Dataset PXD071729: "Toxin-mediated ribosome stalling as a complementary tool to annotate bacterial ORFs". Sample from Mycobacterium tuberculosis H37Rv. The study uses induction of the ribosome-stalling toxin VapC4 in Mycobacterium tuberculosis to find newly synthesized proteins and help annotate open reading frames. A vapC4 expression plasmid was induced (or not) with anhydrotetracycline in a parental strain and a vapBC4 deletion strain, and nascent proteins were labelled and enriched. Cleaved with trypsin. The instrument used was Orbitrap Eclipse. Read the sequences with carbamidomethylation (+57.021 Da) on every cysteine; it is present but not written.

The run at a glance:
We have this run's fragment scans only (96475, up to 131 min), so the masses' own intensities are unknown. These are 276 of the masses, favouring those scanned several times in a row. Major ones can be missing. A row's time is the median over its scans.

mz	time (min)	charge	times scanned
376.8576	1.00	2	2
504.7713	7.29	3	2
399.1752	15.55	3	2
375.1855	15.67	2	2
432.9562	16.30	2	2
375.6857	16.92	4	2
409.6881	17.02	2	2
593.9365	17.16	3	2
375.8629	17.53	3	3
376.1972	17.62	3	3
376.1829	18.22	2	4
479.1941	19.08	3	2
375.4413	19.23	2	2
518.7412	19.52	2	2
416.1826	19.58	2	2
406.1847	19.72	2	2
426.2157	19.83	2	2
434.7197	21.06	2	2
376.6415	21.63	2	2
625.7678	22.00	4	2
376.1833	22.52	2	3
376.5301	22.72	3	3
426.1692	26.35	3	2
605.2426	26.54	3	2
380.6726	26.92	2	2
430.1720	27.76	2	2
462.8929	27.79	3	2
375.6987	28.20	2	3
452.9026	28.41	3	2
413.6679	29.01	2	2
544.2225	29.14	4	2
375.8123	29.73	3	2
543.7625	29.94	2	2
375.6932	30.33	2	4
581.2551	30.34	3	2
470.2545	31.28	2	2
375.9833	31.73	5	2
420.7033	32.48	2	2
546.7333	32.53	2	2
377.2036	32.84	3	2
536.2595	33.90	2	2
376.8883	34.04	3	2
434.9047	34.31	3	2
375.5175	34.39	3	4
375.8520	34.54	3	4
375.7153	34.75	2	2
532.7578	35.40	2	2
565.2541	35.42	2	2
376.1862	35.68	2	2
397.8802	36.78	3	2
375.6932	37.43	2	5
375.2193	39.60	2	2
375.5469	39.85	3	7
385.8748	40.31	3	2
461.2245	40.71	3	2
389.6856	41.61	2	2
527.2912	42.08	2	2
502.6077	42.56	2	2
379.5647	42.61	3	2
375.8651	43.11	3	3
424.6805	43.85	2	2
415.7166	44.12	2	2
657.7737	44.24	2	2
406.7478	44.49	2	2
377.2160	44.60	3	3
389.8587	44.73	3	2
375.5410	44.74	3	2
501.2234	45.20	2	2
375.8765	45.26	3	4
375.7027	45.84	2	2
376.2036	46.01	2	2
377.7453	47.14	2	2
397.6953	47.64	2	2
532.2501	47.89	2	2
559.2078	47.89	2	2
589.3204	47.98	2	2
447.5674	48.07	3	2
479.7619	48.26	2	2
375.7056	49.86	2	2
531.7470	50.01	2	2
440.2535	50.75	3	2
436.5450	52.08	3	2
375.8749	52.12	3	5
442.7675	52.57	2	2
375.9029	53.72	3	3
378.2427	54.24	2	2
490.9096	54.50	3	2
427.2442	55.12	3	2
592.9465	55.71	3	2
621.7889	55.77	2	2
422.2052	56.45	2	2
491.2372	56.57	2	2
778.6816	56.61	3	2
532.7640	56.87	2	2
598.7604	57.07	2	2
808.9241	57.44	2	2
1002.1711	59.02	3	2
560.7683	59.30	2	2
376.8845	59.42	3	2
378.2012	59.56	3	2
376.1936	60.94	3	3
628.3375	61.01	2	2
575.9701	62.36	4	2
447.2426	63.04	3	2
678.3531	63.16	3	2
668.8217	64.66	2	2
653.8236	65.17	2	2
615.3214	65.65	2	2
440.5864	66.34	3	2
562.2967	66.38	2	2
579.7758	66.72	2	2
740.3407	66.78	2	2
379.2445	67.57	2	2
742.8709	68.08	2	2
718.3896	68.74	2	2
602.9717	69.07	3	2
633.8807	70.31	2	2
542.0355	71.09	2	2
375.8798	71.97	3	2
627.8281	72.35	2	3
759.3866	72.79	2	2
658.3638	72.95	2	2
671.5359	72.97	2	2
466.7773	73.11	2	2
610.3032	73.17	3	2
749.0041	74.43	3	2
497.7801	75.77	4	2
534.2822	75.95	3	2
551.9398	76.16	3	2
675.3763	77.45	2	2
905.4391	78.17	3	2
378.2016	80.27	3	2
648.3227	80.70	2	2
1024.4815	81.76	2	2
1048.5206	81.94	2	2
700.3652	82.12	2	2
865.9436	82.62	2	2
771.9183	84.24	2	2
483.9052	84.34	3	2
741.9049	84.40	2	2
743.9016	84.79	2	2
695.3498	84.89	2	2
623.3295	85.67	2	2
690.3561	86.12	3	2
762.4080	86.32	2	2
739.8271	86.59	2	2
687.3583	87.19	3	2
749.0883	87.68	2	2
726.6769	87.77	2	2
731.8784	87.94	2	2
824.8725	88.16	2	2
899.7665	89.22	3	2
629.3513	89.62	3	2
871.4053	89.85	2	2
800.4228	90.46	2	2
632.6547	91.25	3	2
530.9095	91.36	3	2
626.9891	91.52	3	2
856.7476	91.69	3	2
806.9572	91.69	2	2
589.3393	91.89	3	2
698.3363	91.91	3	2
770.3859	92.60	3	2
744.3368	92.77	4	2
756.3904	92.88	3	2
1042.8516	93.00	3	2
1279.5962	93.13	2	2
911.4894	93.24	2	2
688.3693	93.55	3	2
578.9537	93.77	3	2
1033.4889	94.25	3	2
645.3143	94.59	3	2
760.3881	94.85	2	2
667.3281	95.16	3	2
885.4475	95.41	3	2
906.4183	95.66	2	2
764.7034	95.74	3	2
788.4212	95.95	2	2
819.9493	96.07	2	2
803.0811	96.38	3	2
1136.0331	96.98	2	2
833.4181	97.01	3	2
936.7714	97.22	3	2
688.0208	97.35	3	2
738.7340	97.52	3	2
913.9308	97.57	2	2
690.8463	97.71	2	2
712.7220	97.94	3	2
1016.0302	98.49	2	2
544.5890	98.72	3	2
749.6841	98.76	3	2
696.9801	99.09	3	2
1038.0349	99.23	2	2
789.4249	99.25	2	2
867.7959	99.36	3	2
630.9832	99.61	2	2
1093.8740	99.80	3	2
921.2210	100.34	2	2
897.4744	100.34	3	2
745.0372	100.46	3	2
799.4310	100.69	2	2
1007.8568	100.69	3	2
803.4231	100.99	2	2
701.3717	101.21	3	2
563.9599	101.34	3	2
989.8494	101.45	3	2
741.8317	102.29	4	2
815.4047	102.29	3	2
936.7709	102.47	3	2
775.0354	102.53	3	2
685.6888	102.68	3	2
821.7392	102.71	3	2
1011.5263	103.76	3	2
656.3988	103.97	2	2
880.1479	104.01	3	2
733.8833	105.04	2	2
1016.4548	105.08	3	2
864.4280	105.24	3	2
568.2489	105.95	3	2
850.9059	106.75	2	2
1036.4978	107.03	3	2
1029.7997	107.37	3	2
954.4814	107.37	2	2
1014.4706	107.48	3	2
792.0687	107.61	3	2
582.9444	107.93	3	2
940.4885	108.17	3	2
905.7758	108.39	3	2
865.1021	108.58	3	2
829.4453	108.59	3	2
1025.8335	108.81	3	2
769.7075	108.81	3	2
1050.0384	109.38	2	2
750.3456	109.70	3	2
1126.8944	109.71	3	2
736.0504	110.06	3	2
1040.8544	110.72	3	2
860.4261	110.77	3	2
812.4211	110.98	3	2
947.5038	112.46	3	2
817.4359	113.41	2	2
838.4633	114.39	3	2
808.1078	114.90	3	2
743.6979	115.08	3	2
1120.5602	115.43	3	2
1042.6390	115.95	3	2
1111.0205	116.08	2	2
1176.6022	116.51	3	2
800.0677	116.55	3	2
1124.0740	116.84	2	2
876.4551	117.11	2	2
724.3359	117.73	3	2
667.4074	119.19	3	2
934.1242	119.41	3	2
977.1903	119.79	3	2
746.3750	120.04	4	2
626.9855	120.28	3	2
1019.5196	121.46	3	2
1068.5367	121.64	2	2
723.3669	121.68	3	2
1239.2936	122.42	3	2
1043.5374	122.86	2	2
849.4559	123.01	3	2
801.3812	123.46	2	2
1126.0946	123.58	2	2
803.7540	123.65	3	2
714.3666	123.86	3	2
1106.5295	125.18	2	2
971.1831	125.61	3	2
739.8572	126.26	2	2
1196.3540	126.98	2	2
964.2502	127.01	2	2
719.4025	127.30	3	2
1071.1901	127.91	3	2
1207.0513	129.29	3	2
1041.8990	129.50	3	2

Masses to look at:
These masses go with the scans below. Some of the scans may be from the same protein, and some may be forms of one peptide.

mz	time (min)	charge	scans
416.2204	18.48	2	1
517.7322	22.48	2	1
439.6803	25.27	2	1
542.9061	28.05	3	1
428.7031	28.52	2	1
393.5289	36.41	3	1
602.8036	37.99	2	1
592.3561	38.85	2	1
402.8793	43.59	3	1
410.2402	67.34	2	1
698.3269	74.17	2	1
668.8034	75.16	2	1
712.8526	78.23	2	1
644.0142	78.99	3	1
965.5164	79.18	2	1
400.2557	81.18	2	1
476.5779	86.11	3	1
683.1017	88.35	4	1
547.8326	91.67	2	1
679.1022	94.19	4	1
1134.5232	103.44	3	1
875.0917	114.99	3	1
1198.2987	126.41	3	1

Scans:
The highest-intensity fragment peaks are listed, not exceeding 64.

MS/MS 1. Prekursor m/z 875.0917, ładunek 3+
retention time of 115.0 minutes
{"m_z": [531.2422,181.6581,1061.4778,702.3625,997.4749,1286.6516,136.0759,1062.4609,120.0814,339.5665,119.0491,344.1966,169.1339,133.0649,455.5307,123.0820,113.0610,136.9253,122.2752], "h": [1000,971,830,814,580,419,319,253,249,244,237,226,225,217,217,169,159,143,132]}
Matches: {"LGAFPIGPVFGDDYLPM[+15.9949]DPVEAMR": "low"}
Protein: Carboxylic ester hydrolase (lipT, O53488), if the peptide is right
Ion assignments: y6 = 702.36 | y9 = 1061.48 | y9(2+) = 531.24 | b13 = 1286.65 | y9-CH4SO = 997.47 | int PVF = 344.20 | imm. F = 120.08 | imm. Y = 136.08

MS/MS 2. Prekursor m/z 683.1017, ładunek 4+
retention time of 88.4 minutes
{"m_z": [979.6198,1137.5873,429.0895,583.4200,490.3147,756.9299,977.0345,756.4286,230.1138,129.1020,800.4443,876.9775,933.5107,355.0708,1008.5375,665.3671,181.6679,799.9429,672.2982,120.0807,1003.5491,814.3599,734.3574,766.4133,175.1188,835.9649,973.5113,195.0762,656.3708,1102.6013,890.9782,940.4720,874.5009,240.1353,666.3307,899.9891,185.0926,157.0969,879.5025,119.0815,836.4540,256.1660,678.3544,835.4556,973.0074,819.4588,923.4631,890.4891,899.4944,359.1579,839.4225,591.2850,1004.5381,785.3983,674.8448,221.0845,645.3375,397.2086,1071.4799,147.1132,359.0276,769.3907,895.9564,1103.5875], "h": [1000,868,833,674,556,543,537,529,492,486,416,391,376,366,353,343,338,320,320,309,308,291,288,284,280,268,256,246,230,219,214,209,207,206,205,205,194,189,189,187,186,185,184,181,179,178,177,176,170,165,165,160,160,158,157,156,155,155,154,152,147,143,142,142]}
Matches: {"TQDAANALM[+15.9949]QASPAQLVEAQHHLIR": "high"}
Protein: Carboxylic ester hydrolase (lipT, O53488)
Ion assignments: y1 = 175.12 | y7 = 874.50 | y8 = 1003.55 | y9 = 1102.60 | y13(2+) = 756.43 | y14(2+) = 799.94 | y15(2+) = 835.46 | y16(2+) = 899.49 | y17(2+) = 973.01 | b2 = 230.11 | b7 = 672.30 | y16-H2O(2+) = 890.49 | y16-NH3(2+) = 890.98 | y13(2+) 13C = 756.93 | y14(2+) 13C = 800.44 | y15(2+) 13C = 835.96 | y16(2+) 13C = 899.99 | y17(2+) 13C = 973.51

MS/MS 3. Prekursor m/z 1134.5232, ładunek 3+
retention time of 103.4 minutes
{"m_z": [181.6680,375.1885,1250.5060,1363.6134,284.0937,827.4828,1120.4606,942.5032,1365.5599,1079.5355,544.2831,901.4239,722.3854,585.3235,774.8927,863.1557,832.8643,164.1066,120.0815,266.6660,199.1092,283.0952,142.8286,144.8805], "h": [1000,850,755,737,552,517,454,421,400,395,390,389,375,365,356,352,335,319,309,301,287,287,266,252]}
Matches: {"ADFEALYHGDMLVEGDTSEQLEDLHPLPTAS selected as M+1": "low"}
Protein: Uncharacterized protein (A4S10_01220, A0A0E8NL02), if the peptide is right
Ion assignments: y4 = 375.19 | y6 = 585.32 | y7 = 722.39 | y10 = 1079.54 | b11 = 1250.51 | b12 = 1363.61 | imm. F = 120.08

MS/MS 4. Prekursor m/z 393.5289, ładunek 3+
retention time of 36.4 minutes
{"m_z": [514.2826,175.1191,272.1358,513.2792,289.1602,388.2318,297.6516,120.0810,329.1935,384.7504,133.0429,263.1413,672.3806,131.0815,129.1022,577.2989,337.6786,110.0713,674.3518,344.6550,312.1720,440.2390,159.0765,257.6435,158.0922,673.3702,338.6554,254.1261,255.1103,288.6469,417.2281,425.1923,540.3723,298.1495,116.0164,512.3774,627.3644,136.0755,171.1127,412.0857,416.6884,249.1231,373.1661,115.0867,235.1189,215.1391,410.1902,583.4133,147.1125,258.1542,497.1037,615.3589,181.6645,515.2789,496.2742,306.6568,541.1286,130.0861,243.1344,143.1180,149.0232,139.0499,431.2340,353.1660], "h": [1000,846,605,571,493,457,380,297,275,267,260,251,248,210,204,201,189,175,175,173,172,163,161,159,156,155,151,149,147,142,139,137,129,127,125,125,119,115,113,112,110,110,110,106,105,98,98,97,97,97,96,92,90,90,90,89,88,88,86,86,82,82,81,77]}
Matches: {"IEFDPHQHR": "very high"}
Protein: Carboxylic ester hydrolase (lipT, O53488)
Ion assignments: y1 = 175.12 | y2 = 312.17 | y3 = 440.24 | y4 = 577.30 | y5 = 674.35 | y5(2+) = 337.68 | b2 = 243.13 | y1-NH3 = 158.09 | b7-H2O(2+) = 425.19 | a2 = 215.14 | imm. H = 110.07 | imm. F = 120.08

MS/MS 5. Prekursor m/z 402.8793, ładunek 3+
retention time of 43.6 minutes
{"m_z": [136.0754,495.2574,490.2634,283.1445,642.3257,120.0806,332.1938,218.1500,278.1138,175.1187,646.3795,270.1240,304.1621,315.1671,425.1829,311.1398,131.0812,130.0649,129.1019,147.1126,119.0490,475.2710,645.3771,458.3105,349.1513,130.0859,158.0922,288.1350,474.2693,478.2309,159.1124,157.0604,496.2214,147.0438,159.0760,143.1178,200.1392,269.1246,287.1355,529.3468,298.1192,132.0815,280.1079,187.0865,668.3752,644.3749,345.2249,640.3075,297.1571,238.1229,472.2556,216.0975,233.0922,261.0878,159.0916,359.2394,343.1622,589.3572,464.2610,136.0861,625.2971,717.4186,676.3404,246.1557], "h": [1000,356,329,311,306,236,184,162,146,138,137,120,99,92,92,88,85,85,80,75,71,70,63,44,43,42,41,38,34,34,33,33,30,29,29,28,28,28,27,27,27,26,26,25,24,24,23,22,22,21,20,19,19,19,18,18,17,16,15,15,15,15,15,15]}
Matches: {"SREVAAEFAAR": "high"}
Protein: Carboxylic ester hydrolase (lipT, O53488)
Ion assignments: y1 = 175.12 | y2 = 246.16 | y4 = 464.26 | y5(2+) = 297.16 | b4 = 472.26 | y1-NH3 = 158.09 | imm. F = 120.08

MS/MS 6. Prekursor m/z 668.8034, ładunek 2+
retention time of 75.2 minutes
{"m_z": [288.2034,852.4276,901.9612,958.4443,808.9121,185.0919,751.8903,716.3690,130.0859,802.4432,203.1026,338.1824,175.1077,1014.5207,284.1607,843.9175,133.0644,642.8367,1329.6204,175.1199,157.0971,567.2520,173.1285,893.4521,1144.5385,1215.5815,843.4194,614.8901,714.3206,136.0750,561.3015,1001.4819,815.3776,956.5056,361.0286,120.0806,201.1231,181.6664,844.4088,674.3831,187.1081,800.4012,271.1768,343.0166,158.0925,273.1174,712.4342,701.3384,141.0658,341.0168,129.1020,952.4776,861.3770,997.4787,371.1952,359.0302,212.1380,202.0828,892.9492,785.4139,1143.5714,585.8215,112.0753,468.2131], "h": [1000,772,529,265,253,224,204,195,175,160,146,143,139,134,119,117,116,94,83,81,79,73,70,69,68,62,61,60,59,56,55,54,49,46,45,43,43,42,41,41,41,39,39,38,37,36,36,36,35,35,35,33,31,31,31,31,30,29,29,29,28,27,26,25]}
Matches: {"YSQPFFGGDYR": "high"}
Protein: Hercynine oxygenase (egtB, O69671)
Ion assignments: y1 = 175.12 | y2 = 338.18 | y5 = 567.25 | y6 = 714.32 | y8 = 958.44 | y1-NH3 = 158.09 | imm. F = 120.08 | imm. Y = 136.08
Likely interfering peptide: TTVSNAFNRPDQLSADLR (3+), giving b2 = 203.10 | y2 = 288.20 | y5 = 561.30 | y6 = 674.38 | y7 = 802.44 | y9 = 1014.52

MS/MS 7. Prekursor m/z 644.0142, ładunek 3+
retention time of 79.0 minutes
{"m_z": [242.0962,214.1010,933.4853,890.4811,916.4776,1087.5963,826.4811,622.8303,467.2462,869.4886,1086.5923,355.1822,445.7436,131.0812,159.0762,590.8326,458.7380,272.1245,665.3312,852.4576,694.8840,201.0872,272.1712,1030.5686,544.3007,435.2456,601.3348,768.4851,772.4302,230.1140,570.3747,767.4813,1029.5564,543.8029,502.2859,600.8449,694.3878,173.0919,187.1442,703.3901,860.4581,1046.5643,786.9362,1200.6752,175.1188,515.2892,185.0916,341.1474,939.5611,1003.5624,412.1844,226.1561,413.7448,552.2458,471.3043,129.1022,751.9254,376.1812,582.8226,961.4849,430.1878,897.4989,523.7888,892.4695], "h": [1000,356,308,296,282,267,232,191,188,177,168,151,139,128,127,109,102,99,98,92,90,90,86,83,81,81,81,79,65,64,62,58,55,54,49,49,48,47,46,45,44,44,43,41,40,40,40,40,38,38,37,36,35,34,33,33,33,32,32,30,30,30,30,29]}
Matches: {"SAAEALSTIGLGSSDVAKPR": "very high"}
Protein: Uncharacterized protein Rv1486c (Rv1486c, P9WLX3)
Ion assignments: y1 = 175.12 | y2 = 272.17 | y4 = 471.30 | y5 = 570.37 | y7 = 772.43 | y9 = 916.48 | y9(2+) = 458.74 | y10 = 1029.56 | y10(2+) = 515.29 | y11 = 1086.59 | y11(2+) = 543.80 | y14(2+) = 694.39 | b2 = 159.08 | b3 = 230.11 | b5 = 430.19 | b4-H2O = 341.15 | b5-H2O = 412.18 | a2 = 131.08 | int AAE = 272.12

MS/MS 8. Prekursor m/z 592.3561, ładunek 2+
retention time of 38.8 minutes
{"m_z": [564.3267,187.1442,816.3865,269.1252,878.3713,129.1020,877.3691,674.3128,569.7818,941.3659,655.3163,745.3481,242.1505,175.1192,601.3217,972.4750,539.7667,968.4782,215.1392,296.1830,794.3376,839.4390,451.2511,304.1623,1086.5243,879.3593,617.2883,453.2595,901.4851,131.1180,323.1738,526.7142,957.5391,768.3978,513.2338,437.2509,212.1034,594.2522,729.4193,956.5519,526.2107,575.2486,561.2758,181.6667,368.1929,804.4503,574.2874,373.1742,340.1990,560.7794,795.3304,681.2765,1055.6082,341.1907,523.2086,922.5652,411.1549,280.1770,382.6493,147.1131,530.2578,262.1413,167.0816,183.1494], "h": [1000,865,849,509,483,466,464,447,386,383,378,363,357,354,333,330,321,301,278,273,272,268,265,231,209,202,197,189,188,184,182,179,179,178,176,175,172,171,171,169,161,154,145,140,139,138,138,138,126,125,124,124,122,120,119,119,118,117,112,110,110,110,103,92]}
Matches: {"KVNIKPLEDK": "high"}
Protein: Co-chaperonin GroES (groES, P9WPE5)
Ion assignments: y1 = 147.11 | y2 = 262.14 | y5 = 601.32 | y6 = 729.42 | y8 = 956.55 | y9 = 1055.61 | b8 = 922.57 | y1-H2O = 129.10 | y3-H2O = 373.17

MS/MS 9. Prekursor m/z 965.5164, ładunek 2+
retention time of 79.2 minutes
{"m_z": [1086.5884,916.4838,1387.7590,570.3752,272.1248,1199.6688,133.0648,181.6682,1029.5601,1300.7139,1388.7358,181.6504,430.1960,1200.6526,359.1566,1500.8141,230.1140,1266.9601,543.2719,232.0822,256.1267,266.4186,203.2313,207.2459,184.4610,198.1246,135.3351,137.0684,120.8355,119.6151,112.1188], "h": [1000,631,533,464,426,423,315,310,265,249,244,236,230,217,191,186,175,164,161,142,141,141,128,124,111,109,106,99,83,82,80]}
The same neutral mass as scan 7, in a different charge state and at about the same time. Shared peaks include scan 7's b3, b5, y5, y9, y10 and y11.
Matches: {"SAAEALSTIGLGSSDVAKPR": "very high"}
Protein: Uncharacterized protein Rv1486c (Rv1486c, P9WLX3)
Ion assignments: y5 = 570.38 | y9 = 916.48 | y10 = 1029.56 | y11 = 1086.59 | y12 = 1199.67 | y13 = 1300.71 | y14 = 1387.76 | y15 = 1500.81 | b3 = 230.11 | b4 = 359.16 | b5 = 430.20 | b6 = 543.27 | int AAE = 272.12

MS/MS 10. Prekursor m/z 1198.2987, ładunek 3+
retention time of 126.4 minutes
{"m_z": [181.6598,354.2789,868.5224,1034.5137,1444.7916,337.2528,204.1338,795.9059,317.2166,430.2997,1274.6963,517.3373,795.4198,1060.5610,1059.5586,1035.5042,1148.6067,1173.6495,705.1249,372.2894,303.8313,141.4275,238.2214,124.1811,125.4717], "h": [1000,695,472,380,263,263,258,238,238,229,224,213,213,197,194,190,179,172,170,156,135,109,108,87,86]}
Matches: no confident match

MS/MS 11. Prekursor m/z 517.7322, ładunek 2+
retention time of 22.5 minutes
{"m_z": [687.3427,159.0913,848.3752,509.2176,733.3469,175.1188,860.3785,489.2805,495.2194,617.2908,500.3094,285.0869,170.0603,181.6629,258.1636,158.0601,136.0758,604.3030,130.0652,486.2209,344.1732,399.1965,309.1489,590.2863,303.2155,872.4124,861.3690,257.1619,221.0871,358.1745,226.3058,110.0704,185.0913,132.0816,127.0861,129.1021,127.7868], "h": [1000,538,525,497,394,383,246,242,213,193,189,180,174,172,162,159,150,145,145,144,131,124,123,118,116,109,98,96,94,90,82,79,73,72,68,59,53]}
Matches: {"WDEDGEKR": "very high"}
Protein: Co-chaperonin GroES (groES, P9WPE5)
Ion assignments: y1 = 175.12 | y2 = 303.22 | y4 = 489.28 | y5 = 604.30 | y6 = 733.35 | y7 = 848.38 | y6-H2O(2+) = 358.17 | prec-NH3(2+) = 509.22 | imm. W = 159.09

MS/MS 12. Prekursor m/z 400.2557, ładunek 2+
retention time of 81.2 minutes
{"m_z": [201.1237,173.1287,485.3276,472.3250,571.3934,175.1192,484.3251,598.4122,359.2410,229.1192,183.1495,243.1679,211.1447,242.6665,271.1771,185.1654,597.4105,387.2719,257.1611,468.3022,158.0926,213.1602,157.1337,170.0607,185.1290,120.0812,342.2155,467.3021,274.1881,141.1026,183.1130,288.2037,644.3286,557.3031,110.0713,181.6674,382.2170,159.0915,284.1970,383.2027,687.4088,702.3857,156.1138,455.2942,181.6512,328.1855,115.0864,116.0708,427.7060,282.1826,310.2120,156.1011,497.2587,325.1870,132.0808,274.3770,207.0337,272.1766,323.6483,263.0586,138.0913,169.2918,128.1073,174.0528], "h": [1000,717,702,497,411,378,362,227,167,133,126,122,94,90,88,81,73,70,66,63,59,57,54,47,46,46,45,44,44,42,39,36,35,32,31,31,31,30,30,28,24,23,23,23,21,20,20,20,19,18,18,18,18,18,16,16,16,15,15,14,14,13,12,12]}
Matches: {"DLVLALR": "very high"}
Protein: Carboxylic ester hydrolase (lipT, O53488)
Ion assignments: y1 = 175.12 | y2 = 288.20 | y3 = 359.24 | y4 = 472.33 | y5 = 571.39 | b2 = 229.12 | b3 = 328.19 | y1-NH3 = 158.09 | y2-NH3 = 271.18 | y3-NH3 = 342.22 | y4-NH3 = 455.29 | a2 = 201.12 | int LA-CO = 157.13 | int LA = 185.13 | int LV-CO = 185.17 | int LV = 213.16 | int VLA = 284.20

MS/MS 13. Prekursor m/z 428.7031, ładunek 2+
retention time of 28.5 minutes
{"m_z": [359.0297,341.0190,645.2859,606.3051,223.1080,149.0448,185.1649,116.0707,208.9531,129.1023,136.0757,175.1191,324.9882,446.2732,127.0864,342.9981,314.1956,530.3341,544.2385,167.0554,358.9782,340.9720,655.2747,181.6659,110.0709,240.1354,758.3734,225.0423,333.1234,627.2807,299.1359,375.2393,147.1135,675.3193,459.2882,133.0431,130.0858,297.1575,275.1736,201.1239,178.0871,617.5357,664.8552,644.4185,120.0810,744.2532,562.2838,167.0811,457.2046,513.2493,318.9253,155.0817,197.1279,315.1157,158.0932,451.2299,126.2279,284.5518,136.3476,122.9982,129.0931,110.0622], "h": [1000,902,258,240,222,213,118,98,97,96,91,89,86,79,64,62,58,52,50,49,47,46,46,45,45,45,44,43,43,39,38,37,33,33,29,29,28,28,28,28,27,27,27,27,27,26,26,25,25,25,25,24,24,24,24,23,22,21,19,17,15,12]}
Matches: {"SYCATVR": "moderate"}
Protein: Hercynine oxygenase (egtB, O69671), if the peptide is right
Ion assignments: y1 = 175.12 | y3 = 375.24 | y4 = 446.27 | y5 = 606.31 | y1-NH3 = 158.09 | a2 = 223.11 | imm. C(cam) = 133.04 | imm. Y = 136.08

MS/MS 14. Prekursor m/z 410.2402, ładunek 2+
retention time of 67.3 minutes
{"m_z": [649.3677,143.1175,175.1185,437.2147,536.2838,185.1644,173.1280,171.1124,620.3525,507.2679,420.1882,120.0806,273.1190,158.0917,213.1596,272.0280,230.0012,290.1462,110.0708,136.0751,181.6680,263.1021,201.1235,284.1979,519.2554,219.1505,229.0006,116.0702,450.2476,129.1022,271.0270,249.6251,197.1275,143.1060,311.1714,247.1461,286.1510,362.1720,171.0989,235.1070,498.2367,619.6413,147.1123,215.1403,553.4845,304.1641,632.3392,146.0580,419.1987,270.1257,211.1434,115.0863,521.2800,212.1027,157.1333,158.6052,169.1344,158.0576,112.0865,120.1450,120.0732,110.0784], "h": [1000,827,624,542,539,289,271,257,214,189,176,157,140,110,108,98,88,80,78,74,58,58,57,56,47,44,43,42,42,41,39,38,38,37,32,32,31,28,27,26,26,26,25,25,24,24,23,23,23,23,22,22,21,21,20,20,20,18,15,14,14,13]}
Matches: {"AVLVFDR": "very high"}
Protein: Carboxylic ester hydrolase (lipT, O53488)
Ion assignments: y1 = 175.12 | y2 = 290.15 | y3 = 437.21 | y4 = 536.28 | y5 = 649.37 | b2 = 171.11 | b3 = 284.20 | y1-NH3 = 158.09 | y2-NH3 = 273.12 | y3-NH3 = 420.19 | y4-NH3 = 519.26 | y5-NH3 = 632.34 | a2 = 143.12 | int VL-CO = 185.16 | int VL = 213.16 | int VF-CO = 219.15 | int FD-CO = 235.11 | int VF = 247.15 | int FD = 263.10 | int VFD = 362.17 | imm. R-NH3 = 112.09 | imm. F = 120.08

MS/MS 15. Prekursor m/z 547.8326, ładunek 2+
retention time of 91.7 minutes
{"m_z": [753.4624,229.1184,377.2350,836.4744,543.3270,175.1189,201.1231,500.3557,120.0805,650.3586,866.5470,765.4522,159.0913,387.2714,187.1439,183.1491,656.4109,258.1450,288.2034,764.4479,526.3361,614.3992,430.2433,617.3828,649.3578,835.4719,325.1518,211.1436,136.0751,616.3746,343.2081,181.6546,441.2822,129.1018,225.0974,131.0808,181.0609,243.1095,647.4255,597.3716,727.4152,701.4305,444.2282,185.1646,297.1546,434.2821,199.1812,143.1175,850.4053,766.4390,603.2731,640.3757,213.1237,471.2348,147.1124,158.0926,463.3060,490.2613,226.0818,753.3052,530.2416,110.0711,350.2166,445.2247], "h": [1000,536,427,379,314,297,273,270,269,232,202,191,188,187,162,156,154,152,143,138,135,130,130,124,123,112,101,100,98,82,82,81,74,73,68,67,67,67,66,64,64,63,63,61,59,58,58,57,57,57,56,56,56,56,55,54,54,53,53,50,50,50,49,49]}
Matches: {"VELPLLSPAR": "very high"}
Protein: Hercynine oxygenase (egtB, O69671)
Ion assignments: y1 = 175.12 | y3 = 343.21 | y4 = 430.24 | y5 = 543.33 | y6 = 656.41 | y7 = 753.46 | y7(2+) = 377.24 | y8 = 866.55 | b2 = 229.12 | y1-NH3 = 158.09 | a2 = 201.12

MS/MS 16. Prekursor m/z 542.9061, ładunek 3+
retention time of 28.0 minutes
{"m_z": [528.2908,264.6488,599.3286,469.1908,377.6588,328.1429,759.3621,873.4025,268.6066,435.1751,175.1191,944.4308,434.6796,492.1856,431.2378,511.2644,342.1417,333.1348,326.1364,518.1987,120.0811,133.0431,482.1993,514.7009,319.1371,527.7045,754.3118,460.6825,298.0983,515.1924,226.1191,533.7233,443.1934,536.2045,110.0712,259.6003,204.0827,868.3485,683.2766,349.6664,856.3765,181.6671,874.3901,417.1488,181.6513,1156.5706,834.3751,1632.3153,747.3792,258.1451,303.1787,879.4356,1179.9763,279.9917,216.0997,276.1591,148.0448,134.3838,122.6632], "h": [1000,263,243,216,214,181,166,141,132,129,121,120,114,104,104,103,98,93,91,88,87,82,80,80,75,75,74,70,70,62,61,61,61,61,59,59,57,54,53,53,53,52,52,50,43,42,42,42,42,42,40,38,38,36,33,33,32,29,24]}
Matches: {"HCHTFANCAPQQR": "very high"}
Protein: Carboxylic ester hydrolase (lipT, O53488)
Ion assignments: y1 = 175.12 | y2 = 303.18 | y3 = 431.24 | y4 = 528.29 | y4(2+) = 264.65 | y5 = 599.33 | y6 = 759.36 | y7 = 873.40 | y8 = 944.43 | b2 = 298.10 | b4 = 536.20 | b4(2+) = 268.61 | b5 = 683.28 | b5(2+) = 342.14 | b6 = 754.31 | b6(2+) = 377.66 | b7 = 868.35 | b7(2+) = 434.68 | b8(2+) = 514.70 | y4-NH3 = 511.26 | y7-NH3 = 856.38 | b3-H2O = 417.15 | b4-H2O = 518.20 | b4-H2O(2+) = 259.60 | b5-H2O(2+) = 333.13 | int PQ = 226.12 | imm. H = 110.07 | imm. F = 120.08 | imm. C(cam) = 133.04

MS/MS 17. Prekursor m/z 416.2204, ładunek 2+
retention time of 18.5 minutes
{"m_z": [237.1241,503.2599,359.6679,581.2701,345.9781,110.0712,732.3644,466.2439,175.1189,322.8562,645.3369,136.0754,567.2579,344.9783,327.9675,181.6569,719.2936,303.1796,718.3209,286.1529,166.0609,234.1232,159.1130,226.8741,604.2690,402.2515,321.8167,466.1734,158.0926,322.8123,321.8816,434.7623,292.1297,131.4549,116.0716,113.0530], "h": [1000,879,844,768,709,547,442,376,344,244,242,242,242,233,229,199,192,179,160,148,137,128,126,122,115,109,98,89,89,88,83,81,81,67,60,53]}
Matches: {"VSNEVQR": "very high"}
Protein: Carboxylic ester hydrolase (lipT, O53488)
Ion assignments: y1 = 175.12 | y2 = 303.18 | y3 = 402.25 | y5 = 645.34 | y6 = 732.36 | y1-NH3 = 158.09 | y2-NH3 = 286.15 | a2 = 159.11

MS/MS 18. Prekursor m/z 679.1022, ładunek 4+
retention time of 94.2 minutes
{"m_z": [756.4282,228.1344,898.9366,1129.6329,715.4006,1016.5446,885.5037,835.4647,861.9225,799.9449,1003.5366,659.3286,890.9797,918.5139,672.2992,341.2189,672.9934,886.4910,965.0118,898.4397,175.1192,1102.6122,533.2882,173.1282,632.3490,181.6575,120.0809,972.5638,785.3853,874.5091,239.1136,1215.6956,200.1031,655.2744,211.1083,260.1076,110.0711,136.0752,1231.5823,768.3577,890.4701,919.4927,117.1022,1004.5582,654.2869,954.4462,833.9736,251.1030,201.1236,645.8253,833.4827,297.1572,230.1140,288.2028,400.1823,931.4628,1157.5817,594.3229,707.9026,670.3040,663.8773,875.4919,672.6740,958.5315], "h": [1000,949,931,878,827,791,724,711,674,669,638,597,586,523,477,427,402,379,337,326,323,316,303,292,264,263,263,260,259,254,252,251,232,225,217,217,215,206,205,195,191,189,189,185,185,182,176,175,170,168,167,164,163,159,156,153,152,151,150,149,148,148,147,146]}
Against scan 2, the neutral mass is about 16.00 Da lighter. The peaks in common include scan 2's b7, y1, y7, y8, y9, y13(2+), y14(2+) and y15(2+). Moved by the same mass, divided by the ion's charge: that scan's y17(2+) to 965.01.
Matches: {"TQDAANALMQASPAQLVEAQHHLIR": "very high"}
Protein: Carboxylic ester hydrolase (lipT, O53488)
Ion assignments: y1 = 175.12 | y2 = 288.20 | y7 = 874.51 | y8 = 1003.54 | y9 = 1102.61 | y10 = 1215.70 | y12(2+) = 707.90 | y13(2+) = 756.43 | y14(2+) = 799.94 | y15(2+) = 835.46 | y17(2+) = 965.01 | b2 = 230.11 | b7 = 672.30 | b8 = 785.39 | y11-NH3(2+) = 663.88 | y16-NH3(2+) = 890.98 | b7-H2O = 654.29 | b7-NH3 = 655.27 | b8-NH3 = 768.36 | int PAQ = 297.16 | int QLV = 341.22 | imm. H = 110.07

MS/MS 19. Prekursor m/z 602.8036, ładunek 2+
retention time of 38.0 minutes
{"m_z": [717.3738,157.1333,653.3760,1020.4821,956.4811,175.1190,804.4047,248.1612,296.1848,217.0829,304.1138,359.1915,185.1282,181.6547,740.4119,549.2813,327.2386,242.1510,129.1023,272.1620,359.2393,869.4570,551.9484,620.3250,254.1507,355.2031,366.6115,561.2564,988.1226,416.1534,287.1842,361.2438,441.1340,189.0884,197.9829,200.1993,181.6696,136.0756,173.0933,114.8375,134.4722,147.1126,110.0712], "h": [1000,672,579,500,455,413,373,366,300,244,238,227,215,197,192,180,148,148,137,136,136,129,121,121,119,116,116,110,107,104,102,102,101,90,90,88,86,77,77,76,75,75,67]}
Matches: {"AISESPAAGM[+15.9949]VR": "very high"}
Protein: Carboxylic ester hydrolase (lipT, O53488)
Ion assignments: y1 = 175.12 | y5 = 549.28 | y6 = 620.33 | y7 = 717.37 | y7(2+) = 359.19 | y8 = 804.40 | y10 = 1020.48 | b2 = 185.13 | b3 = 272.16 | y7-CH4SO = 653.38 | y8-CH4SO = 740.41 | y10-CH4SO = 956.48 | b3-H2O = 254.15 | a2 = 157.13 | int SE-CO = 189.09 | int SE = 217.08 | int SES = 304.11

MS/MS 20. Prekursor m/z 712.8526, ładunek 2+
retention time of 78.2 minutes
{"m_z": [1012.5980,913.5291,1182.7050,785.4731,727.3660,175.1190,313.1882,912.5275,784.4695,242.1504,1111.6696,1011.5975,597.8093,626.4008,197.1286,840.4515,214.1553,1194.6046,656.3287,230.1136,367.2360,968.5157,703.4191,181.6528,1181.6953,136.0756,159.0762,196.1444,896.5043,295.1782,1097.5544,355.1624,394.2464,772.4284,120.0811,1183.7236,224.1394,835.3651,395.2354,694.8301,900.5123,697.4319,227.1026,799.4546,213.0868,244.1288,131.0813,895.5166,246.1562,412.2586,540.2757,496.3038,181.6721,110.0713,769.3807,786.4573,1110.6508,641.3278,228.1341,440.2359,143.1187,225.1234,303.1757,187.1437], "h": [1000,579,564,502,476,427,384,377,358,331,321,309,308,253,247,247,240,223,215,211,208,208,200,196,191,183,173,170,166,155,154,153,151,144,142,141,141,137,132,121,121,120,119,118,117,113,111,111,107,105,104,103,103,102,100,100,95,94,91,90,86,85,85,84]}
Matches: {"[+42.0106]-TSPEQLACHLAR": "very high"}
Protein: Hercynine oxygenase (egtB, O69671)
Ion assignments: y1 = 175.12 | y2 = 246.16 | y4 = 496.30 | y5 = 656.33 | y6 = 727.37 | y7 = 840.45 | y8 = 968.52 | y9 = 1097.55 | y10 = 1194.60 | y10(2+) = 597.81 | y11(2+) = 641.33 | b7 = 769.38 | y9-H2O(2+) = 540.28 | b2-H2O = 213.09 | int PEQ = 355.16 | imm. H = 110.07
Likely interfering peptide: QLAVVQSAPLIQR (2+), giving b2 = 242.15 | y2 = 303.18 | b3 = 313.19 | b4 = 412.26 | y5 = 626.40 | y6 = 697.43 | y7 = 784.47 | y8 = 912.53 | y9 = 1011.60 | y11 = 1181.70

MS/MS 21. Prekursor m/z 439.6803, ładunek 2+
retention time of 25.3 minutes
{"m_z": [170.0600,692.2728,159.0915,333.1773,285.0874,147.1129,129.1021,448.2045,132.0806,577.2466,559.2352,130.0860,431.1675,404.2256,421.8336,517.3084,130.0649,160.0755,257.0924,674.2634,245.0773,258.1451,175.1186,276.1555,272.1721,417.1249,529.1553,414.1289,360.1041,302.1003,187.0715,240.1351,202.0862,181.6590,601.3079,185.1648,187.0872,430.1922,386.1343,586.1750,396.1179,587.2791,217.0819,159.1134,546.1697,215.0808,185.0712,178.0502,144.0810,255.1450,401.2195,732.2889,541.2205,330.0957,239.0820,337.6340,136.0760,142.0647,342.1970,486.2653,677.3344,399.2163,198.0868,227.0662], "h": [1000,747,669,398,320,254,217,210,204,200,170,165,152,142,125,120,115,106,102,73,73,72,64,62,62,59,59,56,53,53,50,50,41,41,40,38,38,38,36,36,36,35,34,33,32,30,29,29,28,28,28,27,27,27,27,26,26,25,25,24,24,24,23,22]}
Compared with scan 11, the neutral mass is about 156.10 Da lighter. Shifted by that mass: that scan's y2 to 147.11 (y1 here), y4 to 333.18 (y3 here), y5 to 448.20 (y4 here), y6 to 577.25 (y5 here), y7 to 692.27 (y6 here).
Matches: {"WDEDGEK": "very high"}
Protein: Co-chaperonin GroES (groES, P9WPE5)
Ion assignments: y1 = 147.11 | y2 = 276.16 | y3 = 333.18 | y4 = 448.20 | y5 = 577.25 | y6 = 692.27 | y1-H2O = 129.10 | y1-NH3 = 130.09 | y2-H2O = 258.15 | y4-H2O = 430.19 | y5-H2O = 559.24 | y6-H2O = 674.26 | y6-H2O(2+) = 337.63 | prec-NH3(2+) = 431.17 | int GE = 187.07 | int DE-CO = 217.08 | int DE-H2O = 227.07 | int DE = 245.08 | int EDG = 302.10 | int DED = 360.10 | int DEDG = 417.12 | imm. W = 159.09

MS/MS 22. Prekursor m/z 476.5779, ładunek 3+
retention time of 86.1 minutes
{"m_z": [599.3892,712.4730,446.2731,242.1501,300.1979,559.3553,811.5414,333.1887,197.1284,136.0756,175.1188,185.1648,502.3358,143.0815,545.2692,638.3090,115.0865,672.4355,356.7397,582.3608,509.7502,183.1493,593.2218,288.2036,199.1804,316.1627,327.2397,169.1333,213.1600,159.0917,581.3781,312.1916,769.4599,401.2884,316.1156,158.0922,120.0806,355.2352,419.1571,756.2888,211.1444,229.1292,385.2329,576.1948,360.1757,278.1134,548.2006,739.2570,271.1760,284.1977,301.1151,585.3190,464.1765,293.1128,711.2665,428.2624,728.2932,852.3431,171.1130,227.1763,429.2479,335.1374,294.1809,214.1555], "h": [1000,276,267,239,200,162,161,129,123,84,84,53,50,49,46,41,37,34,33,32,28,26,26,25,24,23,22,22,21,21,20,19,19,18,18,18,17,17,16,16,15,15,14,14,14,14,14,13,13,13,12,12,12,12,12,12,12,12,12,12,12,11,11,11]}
Matches: {"YNGEEYLILSAR": "very high"}
Protein: Co-chaperonin GroES (groES, P9WPE5)
Ion assignments: y1 = 175.12 | y3 = 333.19 | y4 = 446.27 | y5 = 559.36 | y6 = 672.44 | b2 = 278.11 | b3 = 335.14 | b4 = 464.18 | b5 = 593.22 | b6 = 756.29 | y1-NH3 = 158.09 | y2-NH3 = 229.13 | y3-NH3 = 316.16 | y4-H2O = 428.26 | y4-NH3 = 429.25 | y5-H2O(2+) = 271.18 | b5-NH3 = 576.19 | b6-NH3 = 739.26 | b7-NH3 = 852.34 | a6 = 728.29 | int NGE = 301.12 | int GEE = 316.12 | imm. Y = 136.08
Likely interfering peptide: AAVLPTLIR (2+), giving b2 = 143.08 | b3 = 242.15 | y2 = 288.20 | b4 = 355.24 | y3 = 401.29 | y4 = 502.34 | y5 = 599.39 | y6 = 712.47 | y7 = 811.54

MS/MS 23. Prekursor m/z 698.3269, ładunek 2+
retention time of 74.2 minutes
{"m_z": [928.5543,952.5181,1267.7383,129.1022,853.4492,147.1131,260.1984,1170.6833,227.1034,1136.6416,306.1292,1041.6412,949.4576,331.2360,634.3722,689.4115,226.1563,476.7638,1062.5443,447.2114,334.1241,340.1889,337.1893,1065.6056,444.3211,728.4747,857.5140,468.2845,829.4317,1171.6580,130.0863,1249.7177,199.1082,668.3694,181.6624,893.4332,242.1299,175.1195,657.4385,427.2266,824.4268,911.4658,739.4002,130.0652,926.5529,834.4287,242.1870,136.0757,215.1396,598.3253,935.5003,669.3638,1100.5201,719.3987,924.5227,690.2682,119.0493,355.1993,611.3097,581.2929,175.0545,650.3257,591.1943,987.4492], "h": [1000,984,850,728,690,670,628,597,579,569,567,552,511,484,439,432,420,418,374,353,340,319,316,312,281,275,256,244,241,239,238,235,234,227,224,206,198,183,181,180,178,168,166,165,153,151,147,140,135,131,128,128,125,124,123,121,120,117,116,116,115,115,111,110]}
Matches: {"M[+15.9949]WIDDSSADVIK": "very high"}
Protein: Uncharacterized protein (A4S10_01220, A0A0E8NL02)
Ion assignments: y1 = 147.11 | y2 = 260.20 | y7 = 719.40 | y8 = 834.43 | y9 = 949.46 | y10 = 1062.54 | b2 = 334.12 | b3 = 447.21 | y1-H2O = 129.10 | y1-NH3 = 130.09 | y2-H2O = 242.19 | a2 = 306.13
Likely interfering peptide: KPEIAEANVLALK (2+), giving b2 = 226.16 | y3 = 331.24 | b3 = 355.20 | y4 = 444.32 | b4 = 468.28 | y6 = 657.44 | b6 = 668.37 | y7 = 728.47 | b7 = 739.40 | b8 = 853.45 | y8 = 857.51 | y9 = 928.55 | b9 = 952.52 | y10 = 1041.64 | b10 = 1065.61 | b11 = 1136.64 | y11 = 1170.68 | b12 = 1249.72 | y12 = 1267.74

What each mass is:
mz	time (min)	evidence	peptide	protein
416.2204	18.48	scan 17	VSNEVQR	lipT
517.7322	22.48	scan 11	WDEDGEKR	groES
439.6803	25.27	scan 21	WDEDGEK	groES
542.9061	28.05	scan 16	HCHTFANCAPQQR	lipT
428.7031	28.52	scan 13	SYCATVR (uncertain)	egtB, if the peptide is right
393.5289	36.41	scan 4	IEFDPHQHR	lipT
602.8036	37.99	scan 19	AISESPAAGM[+15.9949]VR	lipT
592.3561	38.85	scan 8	KVNIKPLEDK	groES
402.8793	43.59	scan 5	SREVAAEFAAR	lipT
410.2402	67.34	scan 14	AVLVFDR	lipT
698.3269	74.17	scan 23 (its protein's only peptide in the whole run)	M[+15.9949]WIDDSSADVIK	Uncharacterized protein (A0A0E8NL02) (rests on one peptide)
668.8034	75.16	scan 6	YSQPFFGGDYR	egtB
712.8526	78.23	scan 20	[+42.0106]-TSPEQLACHLAR	egtB
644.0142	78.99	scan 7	SAAEALSTIGLGSSDVAKPR	Rv1486c
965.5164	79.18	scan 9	SAAEALSTIGLGSSDVAKPR	Rv1486c
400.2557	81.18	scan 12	DLVLALR	lipT
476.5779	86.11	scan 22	YNGEEYLILSAR	groES
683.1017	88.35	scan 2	TQDAANALM[+15.9949]QASPAQLVEAQHHLIR	lipT
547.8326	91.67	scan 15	VELPLLSPAR	egtB
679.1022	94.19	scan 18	TQDAANALMQASPAQLVEAQHHLIR	lipT
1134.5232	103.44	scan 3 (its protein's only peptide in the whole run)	ADFEALYHGDMLVEGDTSEQLEDLHPLPTAS selected as M+1 (uncertain)	Uncharacterized protein (A0A0E8NL02), if the peptide is right (rests on one peptide)
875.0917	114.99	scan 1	LGAFPIGPVFGDDYLPM[+15.9949]DPVEAMR (uncertain)	lipT, if the peptide is right
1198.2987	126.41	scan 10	not assigned	-

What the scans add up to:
- Scans 2, 4, 5, 12, 14, 16, 17, 18 and 19: 8 peptides of Carboxylic ester hydrolase (lipT, O53488). These scans cover residues 65-77, 176-182, 226-248, 257-281, 452-458, 482-488 and 492-500 of its 511 residues. Scan 1 may belong here too.
- Scans 6, 15 and 20: 3 peptides of Hercynine oxygenase (egtB, O69671). These scans cover residues 2-13, 86-95 and 376-386 of its 425 residues. Scan 13 may belong here too.
- Scans 8, 11, 21 and 22: 4 peptides of Co-chaperonin GroES (groES, P9WPE5). These scans cover residues 3-12, 51-58 and 81-92 of its 100 residues.